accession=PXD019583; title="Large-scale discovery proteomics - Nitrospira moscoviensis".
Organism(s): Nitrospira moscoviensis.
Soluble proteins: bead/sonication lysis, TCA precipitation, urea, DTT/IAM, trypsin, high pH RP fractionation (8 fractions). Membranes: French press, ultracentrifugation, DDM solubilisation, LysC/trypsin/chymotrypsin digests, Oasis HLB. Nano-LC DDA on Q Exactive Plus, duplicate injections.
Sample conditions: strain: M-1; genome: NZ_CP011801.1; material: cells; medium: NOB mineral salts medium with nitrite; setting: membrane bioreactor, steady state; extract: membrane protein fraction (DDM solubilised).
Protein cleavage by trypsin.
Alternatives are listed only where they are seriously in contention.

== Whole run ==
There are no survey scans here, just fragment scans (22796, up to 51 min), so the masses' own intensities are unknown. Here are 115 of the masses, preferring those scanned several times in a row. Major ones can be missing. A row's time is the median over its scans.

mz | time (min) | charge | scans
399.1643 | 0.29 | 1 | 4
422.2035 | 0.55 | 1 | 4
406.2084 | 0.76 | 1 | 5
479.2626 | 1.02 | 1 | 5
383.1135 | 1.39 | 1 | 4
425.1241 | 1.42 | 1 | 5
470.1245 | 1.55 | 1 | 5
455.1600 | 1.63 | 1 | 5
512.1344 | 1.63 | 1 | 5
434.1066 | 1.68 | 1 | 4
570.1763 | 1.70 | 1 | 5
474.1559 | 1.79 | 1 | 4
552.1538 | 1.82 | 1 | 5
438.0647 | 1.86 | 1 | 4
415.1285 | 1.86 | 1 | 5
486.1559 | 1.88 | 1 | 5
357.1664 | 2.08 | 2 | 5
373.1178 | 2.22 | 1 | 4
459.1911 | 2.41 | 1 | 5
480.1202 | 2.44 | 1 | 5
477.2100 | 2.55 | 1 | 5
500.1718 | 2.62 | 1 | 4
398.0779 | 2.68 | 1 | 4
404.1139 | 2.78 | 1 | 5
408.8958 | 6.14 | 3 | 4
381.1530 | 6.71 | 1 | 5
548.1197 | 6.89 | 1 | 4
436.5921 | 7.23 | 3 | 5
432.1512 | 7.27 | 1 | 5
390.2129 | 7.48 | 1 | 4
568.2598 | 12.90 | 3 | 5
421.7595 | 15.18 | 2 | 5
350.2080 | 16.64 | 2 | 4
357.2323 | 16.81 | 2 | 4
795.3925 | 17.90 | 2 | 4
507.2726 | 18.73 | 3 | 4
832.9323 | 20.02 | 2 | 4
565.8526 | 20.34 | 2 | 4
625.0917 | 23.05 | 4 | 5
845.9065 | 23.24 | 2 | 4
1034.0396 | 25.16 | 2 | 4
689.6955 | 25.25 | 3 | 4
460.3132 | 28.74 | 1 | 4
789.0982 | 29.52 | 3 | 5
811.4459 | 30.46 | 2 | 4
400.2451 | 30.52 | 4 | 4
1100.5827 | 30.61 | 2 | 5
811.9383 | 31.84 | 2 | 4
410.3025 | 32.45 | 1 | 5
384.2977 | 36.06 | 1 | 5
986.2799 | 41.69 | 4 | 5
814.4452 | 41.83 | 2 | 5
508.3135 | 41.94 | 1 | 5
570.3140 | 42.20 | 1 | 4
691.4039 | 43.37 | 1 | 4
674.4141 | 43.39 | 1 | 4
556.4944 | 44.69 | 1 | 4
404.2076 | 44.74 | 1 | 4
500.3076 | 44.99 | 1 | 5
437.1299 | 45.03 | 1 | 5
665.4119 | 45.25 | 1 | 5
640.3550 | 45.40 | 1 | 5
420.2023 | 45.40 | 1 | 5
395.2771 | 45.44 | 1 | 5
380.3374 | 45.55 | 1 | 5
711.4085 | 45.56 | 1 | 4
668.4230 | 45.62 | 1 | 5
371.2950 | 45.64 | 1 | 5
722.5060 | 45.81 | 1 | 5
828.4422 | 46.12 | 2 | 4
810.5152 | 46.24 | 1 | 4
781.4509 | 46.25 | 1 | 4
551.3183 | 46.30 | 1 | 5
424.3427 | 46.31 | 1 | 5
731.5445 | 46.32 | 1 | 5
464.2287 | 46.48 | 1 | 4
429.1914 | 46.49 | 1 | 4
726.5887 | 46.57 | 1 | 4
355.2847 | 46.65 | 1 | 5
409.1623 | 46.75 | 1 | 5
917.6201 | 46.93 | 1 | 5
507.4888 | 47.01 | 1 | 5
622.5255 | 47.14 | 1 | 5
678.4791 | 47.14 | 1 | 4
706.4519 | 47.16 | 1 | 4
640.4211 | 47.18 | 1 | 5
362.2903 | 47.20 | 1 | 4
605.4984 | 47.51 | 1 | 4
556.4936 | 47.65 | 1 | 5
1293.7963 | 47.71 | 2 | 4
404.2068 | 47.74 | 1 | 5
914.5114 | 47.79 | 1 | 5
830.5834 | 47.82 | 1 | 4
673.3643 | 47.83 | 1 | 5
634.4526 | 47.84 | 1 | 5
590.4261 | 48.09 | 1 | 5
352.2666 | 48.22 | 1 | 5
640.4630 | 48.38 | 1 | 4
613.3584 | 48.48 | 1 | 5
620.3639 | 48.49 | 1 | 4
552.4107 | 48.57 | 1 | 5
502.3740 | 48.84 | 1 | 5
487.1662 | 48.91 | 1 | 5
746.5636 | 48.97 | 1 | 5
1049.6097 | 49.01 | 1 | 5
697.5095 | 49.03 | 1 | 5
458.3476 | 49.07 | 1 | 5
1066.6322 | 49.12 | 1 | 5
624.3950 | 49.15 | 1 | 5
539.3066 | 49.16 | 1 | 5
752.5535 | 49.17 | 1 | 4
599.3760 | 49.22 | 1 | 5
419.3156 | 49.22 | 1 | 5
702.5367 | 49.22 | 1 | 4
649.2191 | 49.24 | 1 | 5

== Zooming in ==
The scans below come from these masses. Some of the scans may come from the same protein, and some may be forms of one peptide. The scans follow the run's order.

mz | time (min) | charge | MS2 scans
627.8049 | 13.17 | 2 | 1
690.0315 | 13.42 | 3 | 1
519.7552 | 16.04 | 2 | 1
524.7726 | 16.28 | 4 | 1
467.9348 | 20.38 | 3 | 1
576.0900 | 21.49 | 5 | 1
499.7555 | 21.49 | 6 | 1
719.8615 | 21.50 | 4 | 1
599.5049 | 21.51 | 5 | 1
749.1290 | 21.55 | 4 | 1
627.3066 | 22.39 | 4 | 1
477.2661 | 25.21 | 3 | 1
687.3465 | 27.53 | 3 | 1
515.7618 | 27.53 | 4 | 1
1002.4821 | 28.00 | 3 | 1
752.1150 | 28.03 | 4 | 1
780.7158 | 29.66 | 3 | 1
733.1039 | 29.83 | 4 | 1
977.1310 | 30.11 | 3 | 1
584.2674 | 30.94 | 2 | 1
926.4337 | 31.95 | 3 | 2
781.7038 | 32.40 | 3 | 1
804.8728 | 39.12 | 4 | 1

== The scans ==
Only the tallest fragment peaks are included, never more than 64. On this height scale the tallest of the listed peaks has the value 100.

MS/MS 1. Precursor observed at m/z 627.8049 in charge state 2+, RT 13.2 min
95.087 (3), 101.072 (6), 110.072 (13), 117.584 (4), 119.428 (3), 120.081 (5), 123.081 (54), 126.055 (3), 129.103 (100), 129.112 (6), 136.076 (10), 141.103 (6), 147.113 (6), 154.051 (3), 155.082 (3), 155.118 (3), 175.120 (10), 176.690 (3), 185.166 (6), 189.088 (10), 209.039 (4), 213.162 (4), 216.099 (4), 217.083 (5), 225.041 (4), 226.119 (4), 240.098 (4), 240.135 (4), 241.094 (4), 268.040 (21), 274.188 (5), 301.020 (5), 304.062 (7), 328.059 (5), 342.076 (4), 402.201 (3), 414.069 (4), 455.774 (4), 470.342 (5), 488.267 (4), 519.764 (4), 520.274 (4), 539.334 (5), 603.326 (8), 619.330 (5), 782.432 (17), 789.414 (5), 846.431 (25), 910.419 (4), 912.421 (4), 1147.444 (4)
Likeliest peptide: SEKGWM[+15.9949]VM[+15.9949]VR [probable]
Protein: Putative Nitrite oxidoreductase, alpha subunit (NITMOv2_4538, A0A0K2GJY5)
Peak labels:
| m/z | ion |
|---|---|
| 175.120 | y1 |
| 189.088 | a2 |
| 217.083 | b2 |
| 274.188 | y2 |
| 402.201 | b4 |
| 519.764 | y8²⁺ |
| 789.414 | y6-CH4SO |
| 846.431 | y7-CH4SO |

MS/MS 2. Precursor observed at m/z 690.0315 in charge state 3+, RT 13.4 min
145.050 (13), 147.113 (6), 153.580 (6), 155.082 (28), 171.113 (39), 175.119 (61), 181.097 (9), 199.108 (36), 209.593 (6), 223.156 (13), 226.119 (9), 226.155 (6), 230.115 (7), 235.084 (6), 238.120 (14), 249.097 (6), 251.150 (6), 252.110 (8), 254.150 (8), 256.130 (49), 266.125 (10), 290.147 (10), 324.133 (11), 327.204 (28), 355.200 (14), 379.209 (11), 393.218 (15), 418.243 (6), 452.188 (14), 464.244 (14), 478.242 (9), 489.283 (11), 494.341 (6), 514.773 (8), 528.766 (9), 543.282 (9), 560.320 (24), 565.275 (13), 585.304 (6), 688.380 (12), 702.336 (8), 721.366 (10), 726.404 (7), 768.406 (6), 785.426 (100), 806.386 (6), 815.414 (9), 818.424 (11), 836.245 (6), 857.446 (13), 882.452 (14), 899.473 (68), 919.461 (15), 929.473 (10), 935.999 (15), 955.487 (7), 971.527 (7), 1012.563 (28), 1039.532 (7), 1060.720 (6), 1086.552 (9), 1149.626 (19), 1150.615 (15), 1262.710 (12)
Likeliest peptide: TPGVGEHQLHINPQAAKDR [confident]
Protein: Putative Nitrite oxidoreductase, alpha subunit (NITMOv2_4538, A0A0K2GJY5)
Peak labels:
| m/z | ion |
|---|---|
| 155.082 | int. PG |
| 171.113 | a2 |
| 175.119 | y1 |
| 181.097 | b2-H2O |
| 199.108 | b2 |
| 223.156 | int. LH-CO |
| 226.119 | int. PQ |
| 238.120 | b3-H2O |
| 251.150 | int. LH |
| 254.150 | int. PGV |
| 256.130 | b3 |
| 266.125 | int. HQ |
| 290.147 | y2 |
| 324.133 | int. GEH |
| 327.204 | a4 |
| 355.200 | b4 |
| 379.209 | int. HQL |
| 393.218 | y7²⁺ |
| 418.243 | y3 |
| 452.188 | int. GEHQ |
| 489.283 | y4 |
| 528.766 | b10²⁺ |
| 543.282 | y5-NH3 |
| 560.320 | y5 |
| 585.304 | b11²⁺ |
| 688.380 | y6 |
| 768.406 | y7-NH3 |
| 785.426 | y7 |
| 806.386 | b8 |
| 857.446 | y15²⁺ |
| 882.452 | y8-NH3 |
| 899.473 | y8 |
| 919.461 | b9 |
| 1012.563 | y9 |
| 1149.626 | y10 |
| 1262.710 | y11 |

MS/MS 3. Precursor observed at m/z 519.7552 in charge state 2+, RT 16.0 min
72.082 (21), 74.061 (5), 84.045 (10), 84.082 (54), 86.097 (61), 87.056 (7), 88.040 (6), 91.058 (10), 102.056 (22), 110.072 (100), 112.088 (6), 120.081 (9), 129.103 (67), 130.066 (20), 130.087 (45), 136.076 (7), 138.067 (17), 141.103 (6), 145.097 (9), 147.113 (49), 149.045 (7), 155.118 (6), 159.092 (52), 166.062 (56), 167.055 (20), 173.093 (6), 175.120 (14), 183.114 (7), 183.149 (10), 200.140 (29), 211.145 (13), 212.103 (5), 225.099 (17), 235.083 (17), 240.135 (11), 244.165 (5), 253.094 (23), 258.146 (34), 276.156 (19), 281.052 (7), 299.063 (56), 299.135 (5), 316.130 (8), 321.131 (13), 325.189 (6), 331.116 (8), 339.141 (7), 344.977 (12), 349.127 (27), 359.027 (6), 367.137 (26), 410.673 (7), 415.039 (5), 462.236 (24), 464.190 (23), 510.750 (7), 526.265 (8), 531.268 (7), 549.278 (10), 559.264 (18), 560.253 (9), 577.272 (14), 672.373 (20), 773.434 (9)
Likeliest peptide: [+27.9949]-HSNPLWEK [probable]
Protein: Putative Nitrite oxidoreductase, alpha subunit (NITMOv2_4538, A0A0K2GJY5)
Peak labels:
| m/z | ion |
|---|---|
| 84.045 | immonium E-H2O |
| 84.082 | immonium K-NH3 |
| 86.097 | immonium L/I |
| 87.056 | immonium N |
| 102.056 | immonium E |
| 110.072 | immonium H |
| 129.103 | y1-H2O |
| 130.087 | y1-NH3 |
| 138.067 | a1 |
| 147.113 | y1 |
| 159.092 | immonium W |
| 166.062 | b1 |
| 183.149 | int. PL-CO |
| 211.145 | int. PL |
| 212.103 | int. NP |
| 225.099 | a2 |
| 235.083 | b2-H2O |
| 253.094 | b2 |
| 258.146 | y2-H2O |
| 276.156 | y2 |
| 299.135 | int. SNP |
| 316.130 | int. WE |
| 325.189 | int. NPL |
| 339.141 | a3 |
| 349.127 | b3-H2O |
| 367.137 | b3 |
| 462.236 | y3 |
| 464.190 | b4 |
| 510.750 | precursor-H2O²⁺ |
| 526.265 | int. PLWE |
| 549.278 | a5 |
| 559.264 | b5-H2O |
| 560.253 | b5-NH3 |
| 577.272 | b5 |
| 672.373 | y5 |

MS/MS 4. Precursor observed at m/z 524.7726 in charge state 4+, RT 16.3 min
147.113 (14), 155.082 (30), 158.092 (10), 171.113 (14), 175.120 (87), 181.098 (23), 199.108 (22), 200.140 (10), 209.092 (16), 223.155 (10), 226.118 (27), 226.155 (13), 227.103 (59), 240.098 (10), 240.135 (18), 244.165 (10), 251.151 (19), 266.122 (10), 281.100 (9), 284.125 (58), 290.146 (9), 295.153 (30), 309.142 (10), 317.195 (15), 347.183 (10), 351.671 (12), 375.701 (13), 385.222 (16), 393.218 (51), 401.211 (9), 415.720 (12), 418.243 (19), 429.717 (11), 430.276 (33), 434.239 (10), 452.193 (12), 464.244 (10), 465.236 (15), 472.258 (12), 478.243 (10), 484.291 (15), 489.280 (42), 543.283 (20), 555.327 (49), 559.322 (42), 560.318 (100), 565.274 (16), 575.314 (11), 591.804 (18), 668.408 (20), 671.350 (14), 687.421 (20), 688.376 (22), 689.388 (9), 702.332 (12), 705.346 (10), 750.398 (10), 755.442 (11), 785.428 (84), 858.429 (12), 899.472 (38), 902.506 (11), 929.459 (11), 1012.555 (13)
Against scan 2, the neutral mass is about 27.99 Da heavier. Shared peaks include that scan's y3, y4, y5, y6, y7, y7²⁺, y8 and y9. Shifted by that mass: scan 2's b2 to 227.103, b3 to 284.125.
Likeliest peptide: [+27.9949]-TPGVGEHQLHINPQAAKDR [probable]
Protein: Putative Nitrite oxidoreductase, alpha subunit (NITMOv2_4538, A0A0K2GJY5)
Peak labels:
| m/z | ion |
|---|---|
| 155.082 | int. PG |
| 158.092 | y1-NH3 |
| 175.120 | y1 |
| 199.108 | a2 |
| 200.140 | int. AK |
| 209.092 | b2-H2O |
| 223.155 | int. LH-CO |
| 226.118 | int. PQ |
| 227.103 | b2 |
| 251.151 | int. LH |
| 284.125 | b3 |
| 290.146 | y2 |
| 393.218 | y7²⁺ |
| 401.211 | y3-NH3 |
| 418.243 | y3 |
| 452.193 | int. GEHQ |
| 489.280 | y4 |
| 560.318 | y5 |
| 575.314 | y10²⁺ |
| 671.350 | y6-NH3 |
| 688.376 | y6 |
| 785.428 | y7 |
| 899.472 | y8 |
| 929.459 | b9-H2O |
| 1012.555 | y9 |

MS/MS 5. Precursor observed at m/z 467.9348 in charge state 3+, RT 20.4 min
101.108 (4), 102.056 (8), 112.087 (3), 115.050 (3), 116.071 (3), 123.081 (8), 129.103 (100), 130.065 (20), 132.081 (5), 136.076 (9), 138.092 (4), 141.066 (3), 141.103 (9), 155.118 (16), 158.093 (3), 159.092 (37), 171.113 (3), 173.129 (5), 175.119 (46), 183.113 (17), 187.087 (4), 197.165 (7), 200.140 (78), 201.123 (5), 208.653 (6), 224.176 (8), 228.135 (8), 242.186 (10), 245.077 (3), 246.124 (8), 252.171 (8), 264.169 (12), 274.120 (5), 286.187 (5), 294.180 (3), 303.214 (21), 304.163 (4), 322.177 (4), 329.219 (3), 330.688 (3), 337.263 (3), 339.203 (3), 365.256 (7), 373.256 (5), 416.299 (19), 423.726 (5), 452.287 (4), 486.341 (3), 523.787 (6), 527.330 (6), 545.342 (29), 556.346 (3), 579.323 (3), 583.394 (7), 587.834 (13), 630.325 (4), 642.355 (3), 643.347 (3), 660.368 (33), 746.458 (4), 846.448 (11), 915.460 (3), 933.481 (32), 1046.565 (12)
Likeliest peptide: NIKLSWDEIKR [confident]
Protein: Putative Nitrite oxidoreductase, alpha subunit (NITMOv2_4538, A0A0K2GJY5)
Peak labels:
| m/z | ion |
|---|---|
| 101.108 | immonium K |
| 102.056 | immonium E |
| 112.087 | immonium R-NH3 |
| 158.093 | y1-NH3 |
| 159.092 | immonium W |
| 173.129 | int. LS-CO |
| 175.119 | y1 |
| 183.113 | int. LS-H2O |
| 200.140 | a2 |
| 201.123 | int. LS |
| 208.653 | y3²⁺ |
| 228.135 | b2 |
| 242.186 | int. IK |
| 245.077 | int. DE |
| 246.124 | int. SW-CO |
| 264.169 | y4-H2O²⁺ |
| 274.120 | int. SW |
| 286.187 | y2-NH3 |
| 303.214 | y2 |
| 322.177 | y5-NH3²⁺ |
| 329.219 | int. KLS |
| 330.688 | y5²⁺ |
| 339.203 | b3-NH3 |
| 416.299 | y3 |
| 423.726 | y6²⁺ |
| 452.287 | b4-NH3 |
| 523.787 | y8²⁺ |
| 527.330 | y4-H2O |
| 545.342 | y4 |
| 556.346 | b5 |
| 579.323 | y9-NH3²⁺ |
| 587.834 | y9²⁺ |
| 642.355 | y5-H2O |
| 643.347 | y5-NH3 |
| 660.368 | y5 |
| 846.448 | y6 |
| 933.481 | y7 |
| 1046.565 | y8 |

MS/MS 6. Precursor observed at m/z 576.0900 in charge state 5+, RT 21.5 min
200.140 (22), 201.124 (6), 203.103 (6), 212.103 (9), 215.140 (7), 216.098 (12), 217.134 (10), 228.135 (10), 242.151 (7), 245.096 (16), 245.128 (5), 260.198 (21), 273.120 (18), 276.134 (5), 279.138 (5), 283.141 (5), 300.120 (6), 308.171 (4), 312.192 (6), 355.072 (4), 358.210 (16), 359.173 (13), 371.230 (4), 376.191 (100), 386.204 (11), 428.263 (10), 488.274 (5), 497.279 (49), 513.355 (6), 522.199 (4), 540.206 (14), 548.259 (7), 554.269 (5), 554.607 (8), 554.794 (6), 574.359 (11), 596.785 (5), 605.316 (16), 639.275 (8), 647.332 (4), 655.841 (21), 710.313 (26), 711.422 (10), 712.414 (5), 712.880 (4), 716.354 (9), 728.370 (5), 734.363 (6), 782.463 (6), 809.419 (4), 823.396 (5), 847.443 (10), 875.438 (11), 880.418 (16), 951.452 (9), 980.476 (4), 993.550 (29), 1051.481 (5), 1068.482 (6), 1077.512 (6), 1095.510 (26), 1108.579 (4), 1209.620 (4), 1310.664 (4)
Likeliest peptide: SGAGLAVHTGEDPFNITTDPNAHGKEIK [possible]; else SGAGIAVHTGEDPFNITTDPNAHGKEIK [possible]
Protein: Putative Nitrite oxidoreductase, alpha subunit (NITMOv2_4538, A0A0K2GJY5)
Peak labels under the best match:
| m/z | ion |
|---|---|
| 216.098 | b3 |
| 242.151 | int. AGL |
| 260.198 | y2 |
| 273.120 | b4 |
| 283.141 | int. PNA |
| 308.171 | int. AVH |
| 358.210 | a5 |
| 359.173 | int. PFN |
| 371.230 | y3-H2O |
| 386.204 | b5 |
| 488.274 | y9-H2O²⁺ |
| 497.279 | y9²⁺ |
| 548.259 | b12²⁺ |
| 554.794 | y10²⁺ |
| 574.359 | y5 |
| 596.785 | b13²⁺ |
| 605.316 | y11²⁺ |
| 647.332 | y12-NH3²⁺ |
| 655.841 | y12²⁺ |
| 711.422 | y6 |
| 980.476 | b11 |
| 993.550 | y9 |
| 1095.510 | b12 |
| 1108.579 | y10 |
| 1209.620 | y11 |
| 1310.664 | y12 |

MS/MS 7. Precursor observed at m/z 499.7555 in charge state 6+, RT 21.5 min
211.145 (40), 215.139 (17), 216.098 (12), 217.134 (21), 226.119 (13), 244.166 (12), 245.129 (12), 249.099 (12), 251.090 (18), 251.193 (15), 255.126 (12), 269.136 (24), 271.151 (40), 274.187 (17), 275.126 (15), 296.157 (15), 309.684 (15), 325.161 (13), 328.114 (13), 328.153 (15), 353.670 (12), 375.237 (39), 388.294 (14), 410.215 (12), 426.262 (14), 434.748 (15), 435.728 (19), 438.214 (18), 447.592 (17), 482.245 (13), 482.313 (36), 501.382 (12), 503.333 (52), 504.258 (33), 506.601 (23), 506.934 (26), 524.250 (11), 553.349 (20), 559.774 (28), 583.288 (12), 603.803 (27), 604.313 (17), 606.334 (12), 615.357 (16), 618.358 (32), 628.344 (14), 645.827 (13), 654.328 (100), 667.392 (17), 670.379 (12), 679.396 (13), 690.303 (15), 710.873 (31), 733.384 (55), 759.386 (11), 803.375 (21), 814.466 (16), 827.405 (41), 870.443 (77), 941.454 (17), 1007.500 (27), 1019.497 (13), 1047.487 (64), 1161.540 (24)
Likeliest peptide: TTNPFVRPDDYGIPITAQHHDDKTVR [probable]
Protein: Putative Nitrite oxidoreductase, alpha subunit (NITMOv2_4538, A0A0K2GJY5)
Peak labels:
| m/z | ion |
|---|---|
| 211.145 | int. IP |
| 215.139 | int. IT |
| 216.098 | int. TN |
| 245.129 | y6³⁺ |
| 274.187 | y2 |
| 275.126 | int. HH |
| 309.684 | y5²⁺ |
| 328.114 | int. PDD |
| 375.237 | y3 |
| 435.728 | y7²⁺ |
| 438.214 | int. TAQH |
| 503.333 | y4 |
| 504.258 | y8²⁺ |
| 506.601 | y13³⁺ |
| 506.934 | y13³⁺ 13C |
| 559.774 | y9-NH3²⁺ |
| 603.803 | y10²⁺ |
| 618.358 | y5 |
| 654.328 | y11²⁺ |
| 710.873 | y12²⁺ |
| 733.384 | y6 |
| 759.386 | y13²⁺ |
| 870.443 | y7 |
| 1007.500 | y8 |

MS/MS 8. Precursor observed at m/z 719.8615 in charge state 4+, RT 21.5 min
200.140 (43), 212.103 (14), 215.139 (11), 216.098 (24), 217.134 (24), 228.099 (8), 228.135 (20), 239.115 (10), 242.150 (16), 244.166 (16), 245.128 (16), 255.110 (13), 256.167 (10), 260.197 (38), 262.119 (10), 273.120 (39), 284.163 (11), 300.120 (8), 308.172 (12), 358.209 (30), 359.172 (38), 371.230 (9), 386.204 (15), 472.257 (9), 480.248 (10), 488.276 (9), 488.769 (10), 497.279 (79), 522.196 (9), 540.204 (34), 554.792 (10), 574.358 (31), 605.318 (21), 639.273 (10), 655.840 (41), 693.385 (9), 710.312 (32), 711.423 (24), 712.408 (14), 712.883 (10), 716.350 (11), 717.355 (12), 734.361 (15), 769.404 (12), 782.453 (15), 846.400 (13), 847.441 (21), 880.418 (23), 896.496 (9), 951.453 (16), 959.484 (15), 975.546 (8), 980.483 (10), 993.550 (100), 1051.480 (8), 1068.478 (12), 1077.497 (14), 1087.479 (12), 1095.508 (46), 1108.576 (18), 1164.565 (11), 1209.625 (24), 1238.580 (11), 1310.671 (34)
Likeliest peptide: SGAGLAVHTGEDPFNITTDPNAHGKEIK [possible]; else SGAGIAVHTGEDPFNITTDPNAHGKEIK [possible]
Protein: Putative Nitrite oxidoreductase, alpha subunit (NITMOv2_4538, A0A0K2GJY5)
Peak labels under the best match:
| m/z | ion |
|---|---|
| 200.140 | int. NI-CO |
| 212.103 | int. PN |
| 215.139 | int. IT |
| 216.098 | b3 |
| 217.134 | int. PF-CO |
| 228.135 | int. NI |
| 239.115 | int. HT |
| 242.150 | int. AGL |
| 245.128 | int. PF |
| 255.110 | b4-H2O |
| 260.197 | y2 |
| 262.119 | int. FN |
| 273.120 | b4 |
| 308.172 | int. AVH |
| 358.209 | a5 |
| 359.172 | int. PFN |
| 371.230 | y3-H2O |
| 386.204 | b5 |
| 472.257 | int. PFNI |
| 488.276 | y9-H2O²⁺ |
| 488.769 | y9-NH3²⁺ |
| 497.279 | y9²⁺ |
| 554.792 | y10²⁺ |
| 574.358 | y5 |
| 605.318 | y11²⁺ |
| 655.840 | y12²⁺ |
| 711.423 | y6 |
| 769.404 | y14²⁺ |
| 782.453 | y7 |
| 896.496 | y8 |
| 959.484 | precursor³⁺ |
| 975.546 | y9-H2O |
| 980.483 | b11 |
| 993.550 | y9 |
| 1077.497 | b12-H2O |
| 1095.508 | b12 |
| 1108.576 | y10 |
| 1209.625 | y11 |
| 1310.671 | y12 |

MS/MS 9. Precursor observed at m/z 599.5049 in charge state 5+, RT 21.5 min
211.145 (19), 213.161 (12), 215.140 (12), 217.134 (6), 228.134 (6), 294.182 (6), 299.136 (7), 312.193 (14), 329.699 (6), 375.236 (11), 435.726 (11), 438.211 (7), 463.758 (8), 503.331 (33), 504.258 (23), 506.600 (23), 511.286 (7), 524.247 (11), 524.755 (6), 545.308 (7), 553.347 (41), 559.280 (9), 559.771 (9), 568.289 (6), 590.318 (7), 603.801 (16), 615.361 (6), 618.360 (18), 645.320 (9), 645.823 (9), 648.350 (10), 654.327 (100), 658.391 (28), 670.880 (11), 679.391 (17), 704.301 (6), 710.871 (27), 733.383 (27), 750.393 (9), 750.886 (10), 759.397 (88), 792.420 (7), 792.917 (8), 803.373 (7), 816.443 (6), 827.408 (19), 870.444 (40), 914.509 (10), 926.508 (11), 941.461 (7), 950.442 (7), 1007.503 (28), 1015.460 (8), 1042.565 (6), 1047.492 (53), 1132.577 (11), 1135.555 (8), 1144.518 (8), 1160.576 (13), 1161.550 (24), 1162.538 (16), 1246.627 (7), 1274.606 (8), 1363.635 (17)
Same neutral mass as scan 7, at another charge and at about the same time. Recurring here: scan 7's y7²⁺, y8, y8²⁺, y10²⁺, y11²⁺, y12²⁺, y13²⁺ and y13³⁺.
Likeliest peptide: TTNPFVRPDDYGIPITAQHHDDKTVR [confident]
Protein: Putative Nitrite oxidoreductase, alpha subunit (NITMOv2_4538, A0A0K2GJY5)
Peak labels:
| m/z | ion |
|---|---|
| 211.145 | int. IP |
| 215.140 | int. IT |
| 294.182 | int. PIT-H2O |
| 299.136 | b3-H2O |
| 312.193 | int. PIT |
| 375.236 | y3 |
| 435.726 | y7²⁺ |
| 438.211 | int. TAQH |
| 503.331 | y4 |
| 504.258 | y8²⁺ |
| 506.600 | y13³⁺ |
| 511.286 | int. PITAQ |
| 559.280 | y9-H2O²⁺ |
| 559.771 | y9-NH3²⁺ |
| 568.289 | y9²⁺ |
| 603.801 | y10²⁺ |
| 618.360 | y5 |
| 645.320 | y11-H2O²⁺ |
| 645.823 | y11-H2O²⁺ 13C |
| 648.350 | int. PITAQH |
| 654.327 | y11²⁺ |
| 710.871 | y12²⁺ |
| 733.383 | y6 |
| 750.393 | y13-H2O²⁺ |
| 750.886 | y13-NH3²⁺ |
| 759.397 | y13²⁺ |
| 816.443 | b7 |
| 870.444 | y7 |
| 1007.503 | y8 |
| 1135.555 | y9 |
| 1363.635 | b12 |

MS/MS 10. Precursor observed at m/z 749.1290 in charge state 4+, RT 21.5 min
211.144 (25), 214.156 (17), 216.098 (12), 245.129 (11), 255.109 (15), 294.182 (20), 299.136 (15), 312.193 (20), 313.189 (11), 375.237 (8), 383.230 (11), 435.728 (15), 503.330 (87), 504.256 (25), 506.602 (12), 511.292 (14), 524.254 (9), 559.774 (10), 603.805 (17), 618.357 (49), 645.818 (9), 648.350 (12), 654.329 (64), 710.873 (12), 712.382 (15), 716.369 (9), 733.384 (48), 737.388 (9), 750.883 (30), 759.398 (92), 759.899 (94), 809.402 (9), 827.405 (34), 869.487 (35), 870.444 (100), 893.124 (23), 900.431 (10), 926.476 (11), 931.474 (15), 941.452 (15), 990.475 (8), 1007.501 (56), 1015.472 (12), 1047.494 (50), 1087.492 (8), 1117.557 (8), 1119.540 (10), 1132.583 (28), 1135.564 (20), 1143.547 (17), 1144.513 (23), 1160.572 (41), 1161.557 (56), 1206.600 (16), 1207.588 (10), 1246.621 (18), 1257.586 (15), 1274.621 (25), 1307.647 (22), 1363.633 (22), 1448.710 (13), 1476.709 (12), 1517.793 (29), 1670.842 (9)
Same neutral mass as scan 9, at another charge and at about the same time. Recurring here: that scan's y8, y8²⁺, y9, y10²⁺, y11²⁺, y12²⁺, y13²⁺ and y13³⁺.
Likeliest peptide: TTNPFVRPDDYGIPITAQHHDDKTVR [confident]
Protein: Putative Nitrite oxidoreductase, alpha subunit (NITMOv2_4538, A0A0K2GJY5)
Peak labels:
| m/z | ion |
|---|---|
| 211.144 | int. IP |
| 216.098 | int. TN |
| 245.129 | int. PF |
| 294.182 | int. PIT-H2O |
| 299.136 | b3-H2O |
| 312.193 | int. PIT |
| 375.237 | y3 |
| 383.230 | int. PITA |
| 435.728 | y7²⁺ |
| 503.330 | y4 |
| 504.256 | y8²⁺ |
| 506.602 | y13³⁺ |
| 511.292 | int. PITAQ |
| 559.774 | y9-NH3²⁺ |
| 603.805 | y10²⁺ |
| 618.357 | y5 |
| 645.818 | y11-NH3²⁺ |
| 648.350 | int. PITAQH |
| 654.329 | y11²⁺ |
| 710.873 | y12²⁺ |
| 712.382 | int. PFVRPD |
| 733.384 | y6 |
| 750.883 | y13-NH3²⁺ |
| 759.398 | y13²⁺ |
| 759.899 | y13²⁺ 13C |
| 870.444 | y7 |
| 893.124 | y23³⁺ |
| 990.475 | y8-NH3 |
| 1007.501 | y8 |
| 1117.557 | y9-H2O |
| 1135.564 | y9 |
| 1143.547 | b10 |
| 1206.600 | y10 |
| 1307.647 | y11 |
| 1363.633 | b12 |
| 1476.709 | b13 |
| 1517.793 | y13 |

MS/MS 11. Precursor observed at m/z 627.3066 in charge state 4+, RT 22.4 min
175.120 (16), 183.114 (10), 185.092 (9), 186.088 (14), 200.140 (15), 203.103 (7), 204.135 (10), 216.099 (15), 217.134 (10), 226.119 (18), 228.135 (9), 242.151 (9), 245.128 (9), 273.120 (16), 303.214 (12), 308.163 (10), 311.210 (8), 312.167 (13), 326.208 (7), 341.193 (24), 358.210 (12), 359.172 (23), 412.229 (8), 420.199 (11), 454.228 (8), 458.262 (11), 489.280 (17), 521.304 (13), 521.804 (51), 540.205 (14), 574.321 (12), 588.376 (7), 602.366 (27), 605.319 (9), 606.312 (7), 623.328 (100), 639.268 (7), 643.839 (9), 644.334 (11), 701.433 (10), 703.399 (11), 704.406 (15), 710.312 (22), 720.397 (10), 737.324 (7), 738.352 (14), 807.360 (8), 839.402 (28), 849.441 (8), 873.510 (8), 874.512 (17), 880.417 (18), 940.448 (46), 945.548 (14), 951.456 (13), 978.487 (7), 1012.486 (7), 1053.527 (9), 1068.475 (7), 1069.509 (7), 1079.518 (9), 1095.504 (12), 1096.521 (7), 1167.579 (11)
Likeliest peptide: SGAGLAVHTGEDPFNITTDPNAHGK [possible]; else SGAGIAVHTGEDPFNITTDPNAHGK [possible]
Protein: Putative Nitrite oxidoreductase, alpha subunit (NITMOv2_4538, A0A0K2GJY5)
Peak labels under the best match:
| m/z | ion |
|---|---|
| 186.088 | int. GAG |
| 204.135 | y2 |
| 216.099 | b3 |
| 242.151 | int. AGL |
| 273.120 | b4 |
| 312.167 | y6²⁺ |
| 341.193 | y3 |
| 359.172 | int. PFN |
| 412.229 | y4 |
| 420.199 | y8²⁺ |
| 623.328 | y6 |
| 738.352 | y7 |
| 839.402 | y8 |
| 940.448 | y9 |
| 1053.527 | y10 |
| 1095.504 | b12 |
| 1167.579 | y11 |

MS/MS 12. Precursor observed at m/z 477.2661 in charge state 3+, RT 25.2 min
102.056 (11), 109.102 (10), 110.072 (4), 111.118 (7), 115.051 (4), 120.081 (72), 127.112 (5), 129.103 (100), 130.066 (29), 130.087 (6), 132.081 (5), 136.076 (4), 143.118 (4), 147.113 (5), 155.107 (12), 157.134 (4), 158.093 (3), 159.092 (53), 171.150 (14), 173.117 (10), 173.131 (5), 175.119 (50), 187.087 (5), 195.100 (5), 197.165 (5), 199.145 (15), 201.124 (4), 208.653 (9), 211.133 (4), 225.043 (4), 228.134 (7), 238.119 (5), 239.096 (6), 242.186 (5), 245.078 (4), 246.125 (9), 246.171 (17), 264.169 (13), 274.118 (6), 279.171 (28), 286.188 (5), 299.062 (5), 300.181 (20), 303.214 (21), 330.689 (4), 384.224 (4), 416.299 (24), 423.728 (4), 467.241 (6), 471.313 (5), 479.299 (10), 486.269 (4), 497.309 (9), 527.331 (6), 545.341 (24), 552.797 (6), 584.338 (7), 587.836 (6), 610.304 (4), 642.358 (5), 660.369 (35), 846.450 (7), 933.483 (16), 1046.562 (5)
Against scan 5, the neutral mass is about 27.99 Da heavier. Recurring here: that scan's y4, y5, y5²⁺, y6, y6²⁺, y7, y8 and y9²⁺. Shifted by that mass: that scan's b5 to 584.338.
Likeliest peptide: [+27.9949]-NIKLSWDEIKR [probable]
Protein: Putative Nitrite oxidoreductase, alpha subunit (NITMOv2_4538, A0A0K2GJY5)
Peak labels:
| m/z | ion |
|---|---|
| 102.056 | immonium E |
| 115.051 | a1 |
| 158.093 | y1-NH3 |
| 159.092 | immonium W |
| 175.119 | y1 |
| 201.124 | int. LS |
| 208.653 | y3²⁺ |
| 228.134 | a2 |
| 238.119 | b2-H2O |
| 242.186 | int. IK |
| 245.078 | int. DE |
| 246.125 | int. SW-CO |
| 264.169 | y4-H2O²⁺ |
| 274.118 | int. SW |
| 286.188 | y2-NH3 |
| 303.214 | y2 |
| 330.689 | y5²⁺ |
| 384.224 | b3 |
| 416.299 | y3 |
| 423.728 | y6²⁺ |
| 467.241 | y7²⁺ |
| 479.299 | b4-H2O |
| 497.309 | b4 |
| 527.331 | y4-H2O |
| 545.341 | y4 |
| 584.338 | b5 |
| 587.836 | y9²⁺ |
| 642.358 | y5-H2O |
| 660.369 | y5 |
| 846.450 | y6 |
| 933.483 | y7 |
| 1046.562 | y8 |

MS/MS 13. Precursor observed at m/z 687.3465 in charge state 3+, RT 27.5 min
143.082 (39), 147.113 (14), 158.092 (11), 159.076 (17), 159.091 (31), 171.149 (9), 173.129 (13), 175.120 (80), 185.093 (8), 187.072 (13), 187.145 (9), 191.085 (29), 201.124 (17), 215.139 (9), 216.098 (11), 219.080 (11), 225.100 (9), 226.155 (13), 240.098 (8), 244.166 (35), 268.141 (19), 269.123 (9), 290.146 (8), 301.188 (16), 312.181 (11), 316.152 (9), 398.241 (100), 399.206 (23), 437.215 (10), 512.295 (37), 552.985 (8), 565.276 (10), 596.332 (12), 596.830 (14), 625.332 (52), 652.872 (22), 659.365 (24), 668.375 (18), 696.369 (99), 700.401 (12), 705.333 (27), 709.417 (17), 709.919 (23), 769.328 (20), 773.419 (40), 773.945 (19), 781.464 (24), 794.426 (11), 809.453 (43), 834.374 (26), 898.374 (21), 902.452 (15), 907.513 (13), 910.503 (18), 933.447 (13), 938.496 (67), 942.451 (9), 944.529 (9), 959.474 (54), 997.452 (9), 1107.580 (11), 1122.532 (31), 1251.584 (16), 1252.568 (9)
Likeliest peptide: RIEPEAIEYGENFISHR [confident]
Protein: Putative Nitrite oxidoreductase, alpha subunit (NITMOv2_4538, A0A0K2GJY5)
Peak labels:
| m/z | ion |
|---|---|
| 158.092 | y1-NH3 |
| 159.076 | int. GE-CO |
| 173.129 | int. IS-CO |
| 175.120 | y1 |
| 187.072 | int. GE |
| 201.124 | int. IS |
| 225.100 | int. SH |
| 312.181 | y2 |
| 512.295 | y4 |
| 625.332 | b5 |
| 659.365 | y5 |
| 668.375 | a6 |
| 696.369 | b6 |
| 781.464 | a7 |
| 809.453 | b7 |
| 902.452 | y7 |
| 910.503 | a8 |
| 938.496 | b8 |
| 942.451 | y8-NH3 |
| 959.474 | y8 |
| 1122.532 | y9 |
| 1251.584 | y10 |

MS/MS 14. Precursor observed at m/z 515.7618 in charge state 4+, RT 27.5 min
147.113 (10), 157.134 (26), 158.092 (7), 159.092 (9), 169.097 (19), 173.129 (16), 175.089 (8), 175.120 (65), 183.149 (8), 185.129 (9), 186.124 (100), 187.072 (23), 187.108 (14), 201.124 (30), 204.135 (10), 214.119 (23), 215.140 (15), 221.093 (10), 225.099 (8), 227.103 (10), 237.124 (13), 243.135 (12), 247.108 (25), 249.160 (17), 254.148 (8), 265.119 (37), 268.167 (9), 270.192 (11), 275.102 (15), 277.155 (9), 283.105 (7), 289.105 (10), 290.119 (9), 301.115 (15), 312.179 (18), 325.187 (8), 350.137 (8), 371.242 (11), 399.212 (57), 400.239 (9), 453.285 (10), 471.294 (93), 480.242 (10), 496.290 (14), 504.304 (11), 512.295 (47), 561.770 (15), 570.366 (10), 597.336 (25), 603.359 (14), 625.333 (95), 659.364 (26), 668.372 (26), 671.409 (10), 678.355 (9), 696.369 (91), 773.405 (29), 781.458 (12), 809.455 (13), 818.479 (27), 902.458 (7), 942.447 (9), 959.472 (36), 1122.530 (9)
Same neutral mass as scan 13, at another charge and at about the same time. Shared peaks include that scan's b7, y1, y2, y4, y5, y7, y8 and y9.
Likeliest peptide: RIEPEAIEYGENFISHR [confident]
Protein: Putative Nitrite oxidoreductase, alpha subunit (NITMOv2_4538, A0A0K2GJY5)
Peak labels:
| m/z | ion |
|---|---|
| 157.134 | int. AI-CO |
| 158.092 | y1-NH3 |
| 173.129 | int. IS-CO |
| 175.120 | y1 |
| 185.129 | int. AI |
| 187.072 | int. GE |
| 201.124 | int. IS |
| 215.140 | int. IE-CO |
| 221.093 | int. YG |
| 225.099 | int. SH |
| 227.103 | int. EP |
| 243.135 | int. IE |
| 270.192 | b2 |
| 283.105 | int. GEN-H2O |
| 301.115 | int. GEN |
| 312.179 | y2 |
| 350.137 | int. EYG |
| 371.242 | a3 |
| 399.212 | y3 |
| 480.242 | y8²⁺ |
| 496.290 | b4 |
| 512.295 | y4 |
| 561.770 | y9²⁺ |
| 597.336 | a5 |
| 625.333 | b5 |
| 659.364 | y5 |
| 668.372 | a6 |
| 678.355 | b6-H2O |
| 696.369 | b6 |
| 773.405 | y6 |
| 781.458 | a7 |
| 809.455 | b7 |
| 902.458 | y7 |
| 942.447 | y8-NH3 |
| 959.472 | y8 |
| 1122.530 | y9 |

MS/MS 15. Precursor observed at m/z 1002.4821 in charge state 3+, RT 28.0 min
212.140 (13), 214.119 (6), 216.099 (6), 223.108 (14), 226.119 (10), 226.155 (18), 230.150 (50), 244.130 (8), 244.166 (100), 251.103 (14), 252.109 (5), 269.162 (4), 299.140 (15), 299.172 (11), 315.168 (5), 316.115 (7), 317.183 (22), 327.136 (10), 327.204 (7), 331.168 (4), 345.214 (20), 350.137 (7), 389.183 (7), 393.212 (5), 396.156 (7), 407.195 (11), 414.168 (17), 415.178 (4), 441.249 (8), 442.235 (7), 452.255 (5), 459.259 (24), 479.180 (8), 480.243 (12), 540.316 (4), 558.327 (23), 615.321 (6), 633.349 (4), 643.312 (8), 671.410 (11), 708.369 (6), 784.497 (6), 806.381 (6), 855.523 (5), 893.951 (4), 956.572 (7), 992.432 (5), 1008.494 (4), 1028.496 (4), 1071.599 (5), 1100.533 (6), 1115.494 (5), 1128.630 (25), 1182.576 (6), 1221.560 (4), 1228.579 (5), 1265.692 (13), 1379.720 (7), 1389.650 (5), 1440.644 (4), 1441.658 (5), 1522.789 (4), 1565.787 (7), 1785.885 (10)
Likeliest peptide: TKSYYYGEEVGYWNHGDTALIVNTPK [confident]
Protein: Putative Nitrite oxidoreductase, alpha subunit (NITMOv2_4538, A0A0K2GJY5)
Peak labels:
| m/z | ion |
|---|---|
| 212.140 | b2-H2O |
| 214.119 | int. VN |
| 216.099 | int. NT |
| 223.108 | int. SY-CO |
| 226.155 | y2-H2O |
| 230.150 | b2 |
| 244.166 | y2 |
| 251.103 | int. SY |
| 252.109 | int. NH |
| 299.140 | int. YY-CO |
| 299.172 | b3-H2O |
| 315.168 | int. VNT |
| 316.115 | int. GEE |
| 317.183 | b3 |
| 327.136 | int. YY |
| 327.204 | y3-H2O |
| 345.214 | y3 |
| 350.137 | int. YGE |
| 396.156 | int. SYY-H2O |
| 414.168 | int. SYY |
| 441.249 | y4-H2O |
| 442.235 | y4-NH3 |
| 459.259 | y4 |
| 479.180 | int. YGEE |
| 480.243 | b4 |
| 540.316 | y5-H2O |
| 558.327 | y5 |
| 633.349 | y12²⁺ |
| 643.312 | b5 |
| 671.410 | y6 |
| 784.497 | y7 |
| 806.381 | b6 |
| 855.523 | y8 |
| 956.572 | y9 |
| 992.432 | b8 |
| 1071.599 | y10 |
| 1100.533 | y20²⁺ |
| 1128.630 | y11 |
| 1265.692 | y12 |
| 1379.720 | y13 |
| 1440.644 | b12 |
| 1441.658 | b12 13C |
| 1565.787 | y14 |
| 1785.885 | y16 |

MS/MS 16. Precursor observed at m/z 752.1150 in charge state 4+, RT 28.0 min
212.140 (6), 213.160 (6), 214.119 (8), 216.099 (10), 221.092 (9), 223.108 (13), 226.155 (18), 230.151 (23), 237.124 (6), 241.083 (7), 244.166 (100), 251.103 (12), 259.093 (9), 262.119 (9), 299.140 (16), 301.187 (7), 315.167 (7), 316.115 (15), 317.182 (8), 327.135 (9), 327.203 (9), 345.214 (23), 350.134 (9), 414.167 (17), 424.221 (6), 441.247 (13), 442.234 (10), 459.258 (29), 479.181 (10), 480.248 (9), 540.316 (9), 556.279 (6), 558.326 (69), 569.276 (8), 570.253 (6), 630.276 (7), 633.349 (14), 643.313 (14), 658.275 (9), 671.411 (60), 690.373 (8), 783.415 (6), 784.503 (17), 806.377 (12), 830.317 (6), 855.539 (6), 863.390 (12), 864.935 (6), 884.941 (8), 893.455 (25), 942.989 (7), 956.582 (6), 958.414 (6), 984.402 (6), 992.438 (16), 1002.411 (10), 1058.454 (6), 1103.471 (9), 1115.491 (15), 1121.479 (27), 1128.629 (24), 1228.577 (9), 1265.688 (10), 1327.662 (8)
Same neutral mass as scan 15, in a different charge state and at about the same time. Shared peaks include that scan's y5, y6, y7, y8, y9, y11, y12 and y12²⁺.
Likeliest peptide: TKSYYYGEEVGYWNHGDTALIVNTPK [confident]
Protein: Putative Nitrite oxidoreductase, alpha subunit (NITMOv2_4538, A0A0K2GJY5)
Peak labels:
| m/z | ion |
|---|---|
| 212.140 | b2-H2O |
| 213.160 | int. IV |
| 214.119 | int. VN |
| 216.099 | int. NT |
| 221.092 | int. YG |
| 223.108 | int. SY-CO |
| 226.155 | y2-H2O |
| 230.151 | b2 |
| 241.083 | int. EE-H2O |
| 244.166 | y2 |
| 251.103 | int. SY |
| 259.093 | int. EE |
| 299.140 | int. YY-CO |
| 315.167 | int. VNT |
| 316.115 | int. GEE |
| 317.182 | b3 |
| 327.135 | int. YY |
| 327.203 | y3-H2O |
| 345.214 | y3 |
| 350.134 | int. YGE |
| 414.167 | int. SYY |
| 441.247 | y4-H2O |
| 442.234 | y4-NH3 |
| 459.258 | y4 |
| 479.181 | int. YGEE |
| 480.248 | b4 |
| 540.316 | y5-H2O |
| 558.326 | y5 |
| 633.349 | y12²⁺ |
| 643.313 | b5 |
| 671.411 | y6 |
| 690.373 | y13²⁺ |
| 783.415 | y14²⁺ |
| 784.503 | y7 |
| 806.377 | b6 |
| 855.539 | y8 |
| 863.390 | b7 |
| 864.935 | y15²⁺ |
| 884.941 | y16-NH3²⁺ |
| 893.455 | y16²⁺ |
| 942.989 | y17²⁺ |
| 956.582 | y9 |
| 992.438 | b8 |
| 1103.471 | b9-H2O |
| 1121.479 | b9 |
| 1128.629 | y11 |
| 1265.688 | y12 |

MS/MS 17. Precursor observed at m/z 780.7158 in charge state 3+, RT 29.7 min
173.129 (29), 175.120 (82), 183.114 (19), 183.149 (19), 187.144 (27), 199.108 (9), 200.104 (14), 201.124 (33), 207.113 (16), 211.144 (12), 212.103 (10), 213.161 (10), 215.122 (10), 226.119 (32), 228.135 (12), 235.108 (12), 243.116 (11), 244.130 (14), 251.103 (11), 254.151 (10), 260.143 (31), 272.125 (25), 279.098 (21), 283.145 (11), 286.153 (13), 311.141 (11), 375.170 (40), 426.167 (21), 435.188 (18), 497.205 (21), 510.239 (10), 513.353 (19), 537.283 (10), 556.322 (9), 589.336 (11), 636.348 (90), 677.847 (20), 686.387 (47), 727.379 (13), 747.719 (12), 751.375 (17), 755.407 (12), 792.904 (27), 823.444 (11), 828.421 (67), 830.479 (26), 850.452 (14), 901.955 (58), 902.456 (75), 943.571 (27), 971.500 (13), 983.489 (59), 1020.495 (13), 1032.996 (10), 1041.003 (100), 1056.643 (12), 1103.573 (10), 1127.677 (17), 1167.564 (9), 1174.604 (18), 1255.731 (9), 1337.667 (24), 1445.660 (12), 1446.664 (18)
Likeliest peptide: MKDYFAMVYANRVDVYAQR [confident]
Protein: Putative Nitrite oxidoreductase, alpha subunit (NITMOv2_4538, A0A0K2GJY5)
Peak labels:
| m/z | ion |
|---|---|
| 175.120 | y1 |
| 200.104 | int. AQ |
| 207.113 | int. YA-CO |
| 235.108 | int. YA |
| 243.116 | b2-NH3 |
| 244.130 | int. KD |
| 251.103 | int. DY-CO |
| 260.143 | b2 |
| 279.098 | int. DY |
| 283.145 | int. YF-CO |
| 286.153 | y2-NH3 |
| 311.141 | int. YF |
| 375.170 | b3 |
| 426.167 | int. DYF |
| 435.188 | b7-H2O²⁺ |
| 497.205 | int. DYFA |
| 537.283 | y4 |
| 636.348 | y5 |
| 677.847 | y11²⁺ |
| 727.379 | y12²⁺ |
| 751.375 | y6 |
| 792.904 | y13²⁺ |
| 828.421 | y14²⁺ |
| 850.452 | y7 |
| 901.955 | y15²⁺ |
| 902.456 | y15²⁺ 13C |
| 983.489 | y16²⁺ |
| 1041.003 | y17²⁺ |
| 1174.604 | y10-NH3 |
| 1337.667 | y11-NH3 |

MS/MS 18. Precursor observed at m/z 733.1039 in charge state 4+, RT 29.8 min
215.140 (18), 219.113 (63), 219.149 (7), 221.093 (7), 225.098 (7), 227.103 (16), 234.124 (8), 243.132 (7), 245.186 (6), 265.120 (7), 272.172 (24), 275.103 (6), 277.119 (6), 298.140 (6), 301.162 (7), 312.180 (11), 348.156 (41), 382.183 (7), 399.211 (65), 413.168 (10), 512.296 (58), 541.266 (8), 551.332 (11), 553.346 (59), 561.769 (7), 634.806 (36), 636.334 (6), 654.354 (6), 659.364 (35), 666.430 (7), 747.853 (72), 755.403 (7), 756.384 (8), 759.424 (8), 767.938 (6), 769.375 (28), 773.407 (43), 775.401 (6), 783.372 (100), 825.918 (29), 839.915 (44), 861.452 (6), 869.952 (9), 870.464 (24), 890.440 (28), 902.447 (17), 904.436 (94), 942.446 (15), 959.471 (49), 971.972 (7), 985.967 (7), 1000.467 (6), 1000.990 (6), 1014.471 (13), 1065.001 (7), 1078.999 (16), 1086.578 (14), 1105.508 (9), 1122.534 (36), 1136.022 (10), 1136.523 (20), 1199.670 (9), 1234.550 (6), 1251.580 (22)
Compared with scan 14, this peptide measures about 869.37 Da heavier. The peaks in common include scan 14's y3, y4, y5, y6, y7, y8, y9 and y9²⁺.
Likeliest peptide: SGRYENYRIEPEAIEYGENFISHR [confident]
Protein: Putative Nitrite oxidoreductase, alpha subunit (NITMOv2_4538, A0A0K2GJY5)
Peak labels:
| m/z | ion |
|---|---|
| 215.140 | int. IE-CO |
| 221.093 | int. YG |
| 225.098 | int. SH |
| 227.103 | int. EP |
| 243.132 | int. IE |
| 298.140 | int. PEA |
| 301.162 | b3 |
| 312.180 | y2 |
| 382.183 | y3-NH3 |
| 399.211 | y3 |
| 512.296 | y4 |
| 561.769 | y9²⁺ |
| 634.806 | b10²⁺ |
| 659.364 | y5 |
| 747.853 | b12²⁺ |
| 755.403 | y6-H2O |
| 756.384 | y6-NH3 |
| 773.407 | y6 |
| 783.372 | b13²⁺ |
| 839.915 | b14²⁺ |
| 902.447 | y7 |
| 904.436 | b15²⁺ |
| 942.446 | y8-NH3 |
| 959.471 | y8 |
| 985.967 | b16²⁺ |
| 1014.471 | b17²⁺ |
| 1078.999 | b18²⁺ |
| 1105.508 | y9-NH3 |
| 1122.534 | y9 |
| 1136.022 | b19²⁺ |
| 1136.523 | b19²⁺ 13C |
| 1234.550 | y10-NH3 |
| 1251.580 | y10 |

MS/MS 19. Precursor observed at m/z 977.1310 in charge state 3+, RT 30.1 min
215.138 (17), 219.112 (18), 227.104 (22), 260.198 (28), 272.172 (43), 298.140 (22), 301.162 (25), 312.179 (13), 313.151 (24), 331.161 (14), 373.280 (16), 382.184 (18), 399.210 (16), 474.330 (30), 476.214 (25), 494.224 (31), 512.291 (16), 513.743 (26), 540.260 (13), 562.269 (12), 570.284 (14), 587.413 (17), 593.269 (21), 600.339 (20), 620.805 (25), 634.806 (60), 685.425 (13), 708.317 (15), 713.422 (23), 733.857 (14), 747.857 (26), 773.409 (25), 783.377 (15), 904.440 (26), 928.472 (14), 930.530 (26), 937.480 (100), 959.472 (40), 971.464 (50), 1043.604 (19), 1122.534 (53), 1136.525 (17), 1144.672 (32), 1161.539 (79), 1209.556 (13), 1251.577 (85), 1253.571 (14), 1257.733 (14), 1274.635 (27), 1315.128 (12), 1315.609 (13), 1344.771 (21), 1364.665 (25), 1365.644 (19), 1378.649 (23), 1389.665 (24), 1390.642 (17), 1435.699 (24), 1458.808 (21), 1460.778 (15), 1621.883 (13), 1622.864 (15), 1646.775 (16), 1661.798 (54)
The same neutral mass as scan 18, at another charge and at about the same time. Recurring here: scan 18's b15²⁺, y2, y3, y4, y6, y8, y9 and y10.
Likeliest peptide: SGRYENYRIEPEAIEYGENFISHR [probable]
Protein: Putative Nitrite oxidoreductase, alpha subunit (NITMOv2_4538, A0A0K2GJY5)
Peak labels:
| m/z | ion |
|---|---|
| 227.104 | int. EP |
| 298.140 | int. PEA |
| 301.162 | b3 |
| 312.179 | y2 |
| 382.184 | y3-NH3 |
| 399.210 | y3 |
| 512.291 | y4 |
| 513.743 | b8²⁺ |
| 570.284 | b9²⁺ |
| 593.269 | b5 |
| 634.806 | b10²⁺ |
| 747.857 | b12²⁺ |
| 773.409 | y6 |
| 783.377 | b13²⁺ |
| 904.440 | b15²⁺ |
| 959.472 | y8 |
| 971.464 | precursor-NH3³⁺ |
| 1122.534 | y9 |
| 1209.556 | b20²⁺ |
| 1251.577 | y10 |
| 1315.128 | y21²⁺ |
| 1364.665 | y11 |
| 1435.699 | y12 |
| 1661.798 | y14 |

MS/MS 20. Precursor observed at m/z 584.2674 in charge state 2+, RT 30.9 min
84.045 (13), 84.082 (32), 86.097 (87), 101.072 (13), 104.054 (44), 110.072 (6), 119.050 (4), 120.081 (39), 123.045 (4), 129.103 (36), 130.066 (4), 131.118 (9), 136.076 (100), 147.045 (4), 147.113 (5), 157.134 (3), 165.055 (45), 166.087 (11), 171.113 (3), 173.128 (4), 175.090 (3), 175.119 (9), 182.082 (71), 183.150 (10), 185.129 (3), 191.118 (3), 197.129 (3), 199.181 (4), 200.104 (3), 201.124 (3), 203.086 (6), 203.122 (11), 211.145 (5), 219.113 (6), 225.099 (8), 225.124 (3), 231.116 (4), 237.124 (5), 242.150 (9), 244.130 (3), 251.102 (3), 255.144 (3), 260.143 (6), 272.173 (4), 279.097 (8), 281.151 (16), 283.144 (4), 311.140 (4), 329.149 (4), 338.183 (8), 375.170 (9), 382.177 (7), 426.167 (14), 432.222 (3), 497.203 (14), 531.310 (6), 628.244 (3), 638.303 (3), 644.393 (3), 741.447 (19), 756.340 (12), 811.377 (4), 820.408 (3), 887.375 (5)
Likeliest peptide: MKDYFAMVY [confident]
Protein: Putative Nitrite oxidoreductase, alpha subunit (NITMOv2_4538, A0A0K2GJY5)
Peak labels:
| m/z | ion |
|---|---|
| 84.082 | immonium K-NH3 |
| 104.054 | immonium M |
| 120.081 | immonium F |
| 136.076 | immonium Y |
| 182.082 | y1 |
| 260.143 | b2 |
| 281.151 | y2 |
| 375.170 | b3 |
| 382.177 | int. YFA |
| 426.167 | int. DYF |
| 497.203 | int. DYFA |
| 756.340 | b6 |
| 887.375 | b7 |

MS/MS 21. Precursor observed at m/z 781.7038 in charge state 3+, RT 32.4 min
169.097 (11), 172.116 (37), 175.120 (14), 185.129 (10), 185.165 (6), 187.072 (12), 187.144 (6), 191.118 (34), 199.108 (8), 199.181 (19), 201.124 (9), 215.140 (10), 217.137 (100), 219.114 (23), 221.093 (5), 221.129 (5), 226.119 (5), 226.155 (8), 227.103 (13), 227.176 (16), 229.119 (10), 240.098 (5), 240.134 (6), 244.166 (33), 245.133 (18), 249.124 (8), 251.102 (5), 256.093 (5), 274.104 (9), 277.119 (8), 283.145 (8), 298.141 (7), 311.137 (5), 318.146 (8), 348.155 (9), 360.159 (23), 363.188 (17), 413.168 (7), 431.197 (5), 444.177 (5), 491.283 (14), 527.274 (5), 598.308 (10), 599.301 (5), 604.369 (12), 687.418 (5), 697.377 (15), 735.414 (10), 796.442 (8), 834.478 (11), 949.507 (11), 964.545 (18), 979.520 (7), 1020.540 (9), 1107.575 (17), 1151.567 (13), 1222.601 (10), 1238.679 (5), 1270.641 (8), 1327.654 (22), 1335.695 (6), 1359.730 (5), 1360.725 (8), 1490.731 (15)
Likeliest peptide: MLDASSTFYGYSADVMLKSEK [confident]
Protein: Putative Nitrite oxidoreductase, alpha subunit (NITMOv2_4538, A0A0K2GJY5)
Peak labels:
| m/z | ion |
|---|---|
| 217.137 | a2 |
| 245.133 | b2 |
| 256.093 | int. DAS-H2O |
| 274.104 | int. DAS |
| 360.159 | b3 |
| 363.188 | y3 |
| 431.197 | b4 |
| 491.283 | y4 |
| 604.369 | y5 |
| 735.414 | y6 |
| 834.478 | y7 |
| 949.507 | y8 |
| 1020.540 | y9 |
| 1107.575 | y10 |
| 1270.641 | y11 |
| 1327.654 | y12 |
| 1490.731 | y13 |

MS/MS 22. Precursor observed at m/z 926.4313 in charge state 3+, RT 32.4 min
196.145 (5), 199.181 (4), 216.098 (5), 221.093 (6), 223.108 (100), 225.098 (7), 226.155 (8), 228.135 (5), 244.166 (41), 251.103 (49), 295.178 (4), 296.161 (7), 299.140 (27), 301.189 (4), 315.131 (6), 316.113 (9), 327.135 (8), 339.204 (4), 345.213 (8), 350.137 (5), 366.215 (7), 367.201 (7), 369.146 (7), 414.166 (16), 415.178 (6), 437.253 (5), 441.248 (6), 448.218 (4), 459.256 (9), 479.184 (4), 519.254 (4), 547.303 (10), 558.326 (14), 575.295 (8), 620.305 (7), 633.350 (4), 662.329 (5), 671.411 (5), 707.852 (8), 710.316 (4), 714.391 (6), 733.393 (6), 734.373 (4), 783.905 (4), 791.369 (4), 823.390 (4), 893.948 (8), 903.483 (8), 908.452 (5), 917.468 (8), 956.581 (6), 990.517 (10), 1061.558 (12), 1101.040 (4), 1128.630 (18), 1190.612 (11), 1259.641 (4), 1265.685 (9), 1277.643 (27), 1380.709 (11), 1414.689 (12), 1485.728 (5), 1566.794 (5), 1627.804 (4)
Against scan 15, this peptide measures about 228.15 Da lighter. Shared peaks include that scan's y3, y4, y5, y6, y9, y11, y12 and y12²⁺.
Likeliest peptide: SYYYGEEVGYWN[+0.9840]HGDTALIVNTPK [confident]
Protein: Putative Nitrite oxidoreductase, alpha subunit (NITMOv2_4538, A0A0K2GJY5)
Peak labels:
| m/z | ion |
|---|---|
| 216.098 | int. NT |
| 221.093 | int. YG |
| 223.108 | a2 |
| 226.155 | y2-H2O |
| 244.166 | y2 |
| 251.103 | b2 |
| 299.140 | int. YY-CO |
| 316.113 | int. GEE |
| 327.135 | int. YY |
| 345.213 | y3 |
| 350.137 | int. YGE |
| 414.166 | b3 |
| 441.248 | y4-H2O |
| 459.256 | y4 |
| 558.326 | y5 |
| 633.350 | y12²⁺ |
| 671.411 | y6 |
| 783.905 | y14²⁺ |
| 893.948 | y16²⁺ |
| 956.581 | y9 |
| 1101.040 | y20²⁺ |
| 1128.630 | y11 |
| 1265.685 | y12 |
| 1380.709 | y13 |
| 1566.794 | y14 |

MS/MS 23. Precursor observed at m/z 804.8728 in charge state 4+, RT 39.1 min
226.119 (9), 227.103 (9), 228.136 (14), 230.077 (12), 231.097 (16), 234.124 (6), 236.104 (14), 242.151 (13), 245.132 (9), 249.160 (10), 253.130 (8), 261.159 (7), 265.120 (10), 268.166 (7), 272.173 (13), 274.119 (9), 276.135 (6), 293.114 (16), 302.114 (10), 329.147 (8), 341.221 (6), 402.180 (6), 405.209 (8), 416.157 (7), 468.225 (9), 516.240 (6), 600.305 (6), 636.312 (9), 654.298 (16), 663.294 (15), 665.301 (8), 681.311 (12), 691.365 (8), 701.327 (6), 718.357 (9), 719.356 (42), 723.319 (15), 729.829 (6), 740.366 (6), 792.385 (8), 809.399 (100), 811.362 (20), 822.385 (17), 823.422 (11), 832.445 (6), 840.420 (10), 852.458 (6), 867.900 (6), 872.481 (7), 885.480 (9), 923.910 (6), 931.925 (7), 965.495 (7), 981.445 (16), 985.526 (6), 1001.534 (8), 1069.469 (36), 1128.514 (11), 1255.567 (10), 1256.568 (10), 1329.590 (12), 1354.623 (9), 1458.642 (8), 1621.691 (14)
Likeliest peptide: VH[+15.9949]SQWSVNDWVQIYESNFGDPYRMDK [likely]
Protein: Putative Nitrite oxidoreductase, alpha subunit (NITMOv2_4538, A0A0K2GJY5), if the peptide is right
Peak labels:
| m/z | ion |
|---|---|
| 228.136 | int. VQ |
| 230.077 | int. ND |
| 242.151 | int. QI |
| 253.130 | b2 |
| 265.120 | int. YE-CO |
| 274.119 | int. WS |
| 293.114 | int. YE |
| 302.114 | int. DW |
| 329.147 | int. VND |
| 341.221 | int. VQI |
| 402.180 | int. SQW |
| 405.209 | y6²⁺ |
| 416.157 | int. NDW |
| 468.225 | b4 |
| 654.298 | b5 |
| 663.294 | int. PYRMD |
| 665.301 | y11²⁺ |
| 723.319 | b6-H2O |
| 729.829 | y12²⁺ |
| 792.385 | y6-NH3 |
| 809.399 | y6 |
| 811.362 | y13²⁺ |
| 822.385 | b7-H2O |
| 867.900 | y14²⁺ |
| 931.925 | y15²⁺ |
| 981.445 | y8 |
| 1069.469 | b9 |
| 1128.514 | y9 |
| 1255.567 | b10 |
| 1256.568 | b10 13C |
| 1329.590 | y11 |
| 1354.623 | b11 |
| 1458.642 | y12 |
| 1621.691 | y13 |

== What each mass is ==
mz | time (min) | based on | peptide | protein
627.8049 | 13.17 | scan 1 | SEKGWM[+15.9949]VM[+15.9949]VR | Putative Nitrite oxidoreductase, alpha subunit (A0A0K2GJY5)
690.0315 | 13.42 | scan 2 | TPGVGEHQLHINPQAAKDR | Putative Nitrite oxidoreductase, alpha subunit (A0A0K2GJY5)
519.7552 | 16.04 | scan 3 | [+27.9949]-HSNPLWEK | Putative Nitrite oxidoreductase, alpha subunit (A0A0K2GJY5)
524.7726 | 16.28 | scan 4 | [+27.9949]-TPGVGEHQLHINPQAAKDR | Putative Nitrite oxidoreductase, alpha subunit (A0A0K2GJY5)
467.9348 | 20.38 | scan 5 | NIKLSWDEIKR | Putative Nitrite oxidoreductase, alpha subunit (A0A0K2GJY5)
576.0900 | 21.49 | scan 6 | SGAGLAVHTGEDPFNITTDPNAHGKEIK (I or L uncertain) | Putative Nitrite oxidoreductase, alpha subunit (A0A0K2GJY5)
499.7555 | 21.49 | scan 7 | TTNPFVRPDDYGIPITAQHHDDKTVR | Putative Nitrite oxidoreductase, alpha subunit (A0A0K2GJY5)
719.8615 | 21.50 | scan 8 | SGAGLAVHTGEDPFNITTDPNAHGKEIK (I or L uncertain) | Putative Nitrite oxidoreductase, alpha subunit (A0A0K2GJY5)
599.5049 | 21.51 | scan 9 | TTNPFVRPDDYGIPITAQHHDDKTVR | Putative Nitrite oxidoreductase, alpha subunit (A0A0K2GJY5)
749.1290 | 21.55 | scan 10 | TTNPFVRPDDYGIPITAQHHDDKTVR | Putative Nitrite oxidoreductase, alpha subunit (A0A0K2GJY5)
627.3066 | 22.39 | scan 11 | SGAGLAVHTGEDPFNITTDPNAHGK (I or L uncertain) | Putative Nitrite oxidoreductase, alpha subunit (A0A0K2GJY5)
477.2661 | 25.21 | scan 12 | [+27.9949]-NIKLSWDEIKR | Putative Nitrite oxidoreductase, alpha subunit (A0A0K2GJY5)
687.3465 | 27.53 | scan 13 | RIEPEAIEYGENFISHR | Putative Nitrite oxidoreductase, alpha subunit (A0A0K2GJY5)
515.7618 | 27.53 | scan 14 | RIEPEAIEYGENFISHR | Putative Nitrite oxidoreductase, alpha subunit (A0A0K2GJY5)
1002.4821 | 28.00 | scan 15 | TKSYYYGEEVGYWNHGDTALIVNTPK | Putative Nitrite oxidoreductase, alpha subunit (A0A0K2GJY5)
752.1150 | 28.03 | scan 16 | TKSYYYGEEVGYWNHGDTALIVNTPK | Putative Nitrite oxidoreductase, alpha subunit (A0A0K2GJY5)
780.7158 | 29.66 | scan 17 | MKDYFAMVYANRVDVYAQR | Putative Nitrite oxidoreductase, alpha subunit (A0A0K2GJY5)
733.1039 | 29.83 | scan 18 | SGRYENYRIEPEAIEYGENFISHR | Putative Nitrite oxidoreductase, alpha subunit (A0A0K2GJY5)
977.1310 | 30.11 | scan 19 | SGRYENYRIEPEAIEYGENFISHR | Putative Nitrite oxidoreductase, alpha subunit (A0A0K2GJY5)
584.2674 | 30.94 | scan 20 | MKDYFAMVY | Putative Nitrite oxidoreductase, alpha subunit (A0A0K2GJY5)
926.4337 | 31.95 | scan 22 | SYYYGEEVGYWN[+0.9840]HGDTALIVNTPK | Putative Nitrite oxidoreductase, alpha subunit (A0A0K2GJY5)
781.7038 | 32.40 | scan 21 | MLDASSTFYGYSADVMLKSEK | Putative Nitrite oxidoreductase, alpha subunit (A0A0K2GJY5)
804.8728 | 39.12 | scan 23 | VH[+15.9949]SQWSVNDWVQIYESNFGDPYRMDK (uncertain) | Putative Nitrite oxidoreductase, alpha subunit (A0A0K2GJY5), if the peptide is right

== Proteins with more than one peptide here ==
- Scans 1, 2, 3, 4, 5, 6, 7, 8, 9, 10, 11, 12, 13, 14, 15, 16, 17, 18, 19, 20, 21 and 22: 14 peptides of Putative Nitrite oxidoreductase, alpha subunit (NITMOv2_4538, A0A0K2GJY5). These scans cover residues 578-631, 754-800, 821-844, 859-903 and 945-963 of its 1145 residues. Scan 23 may belong here too.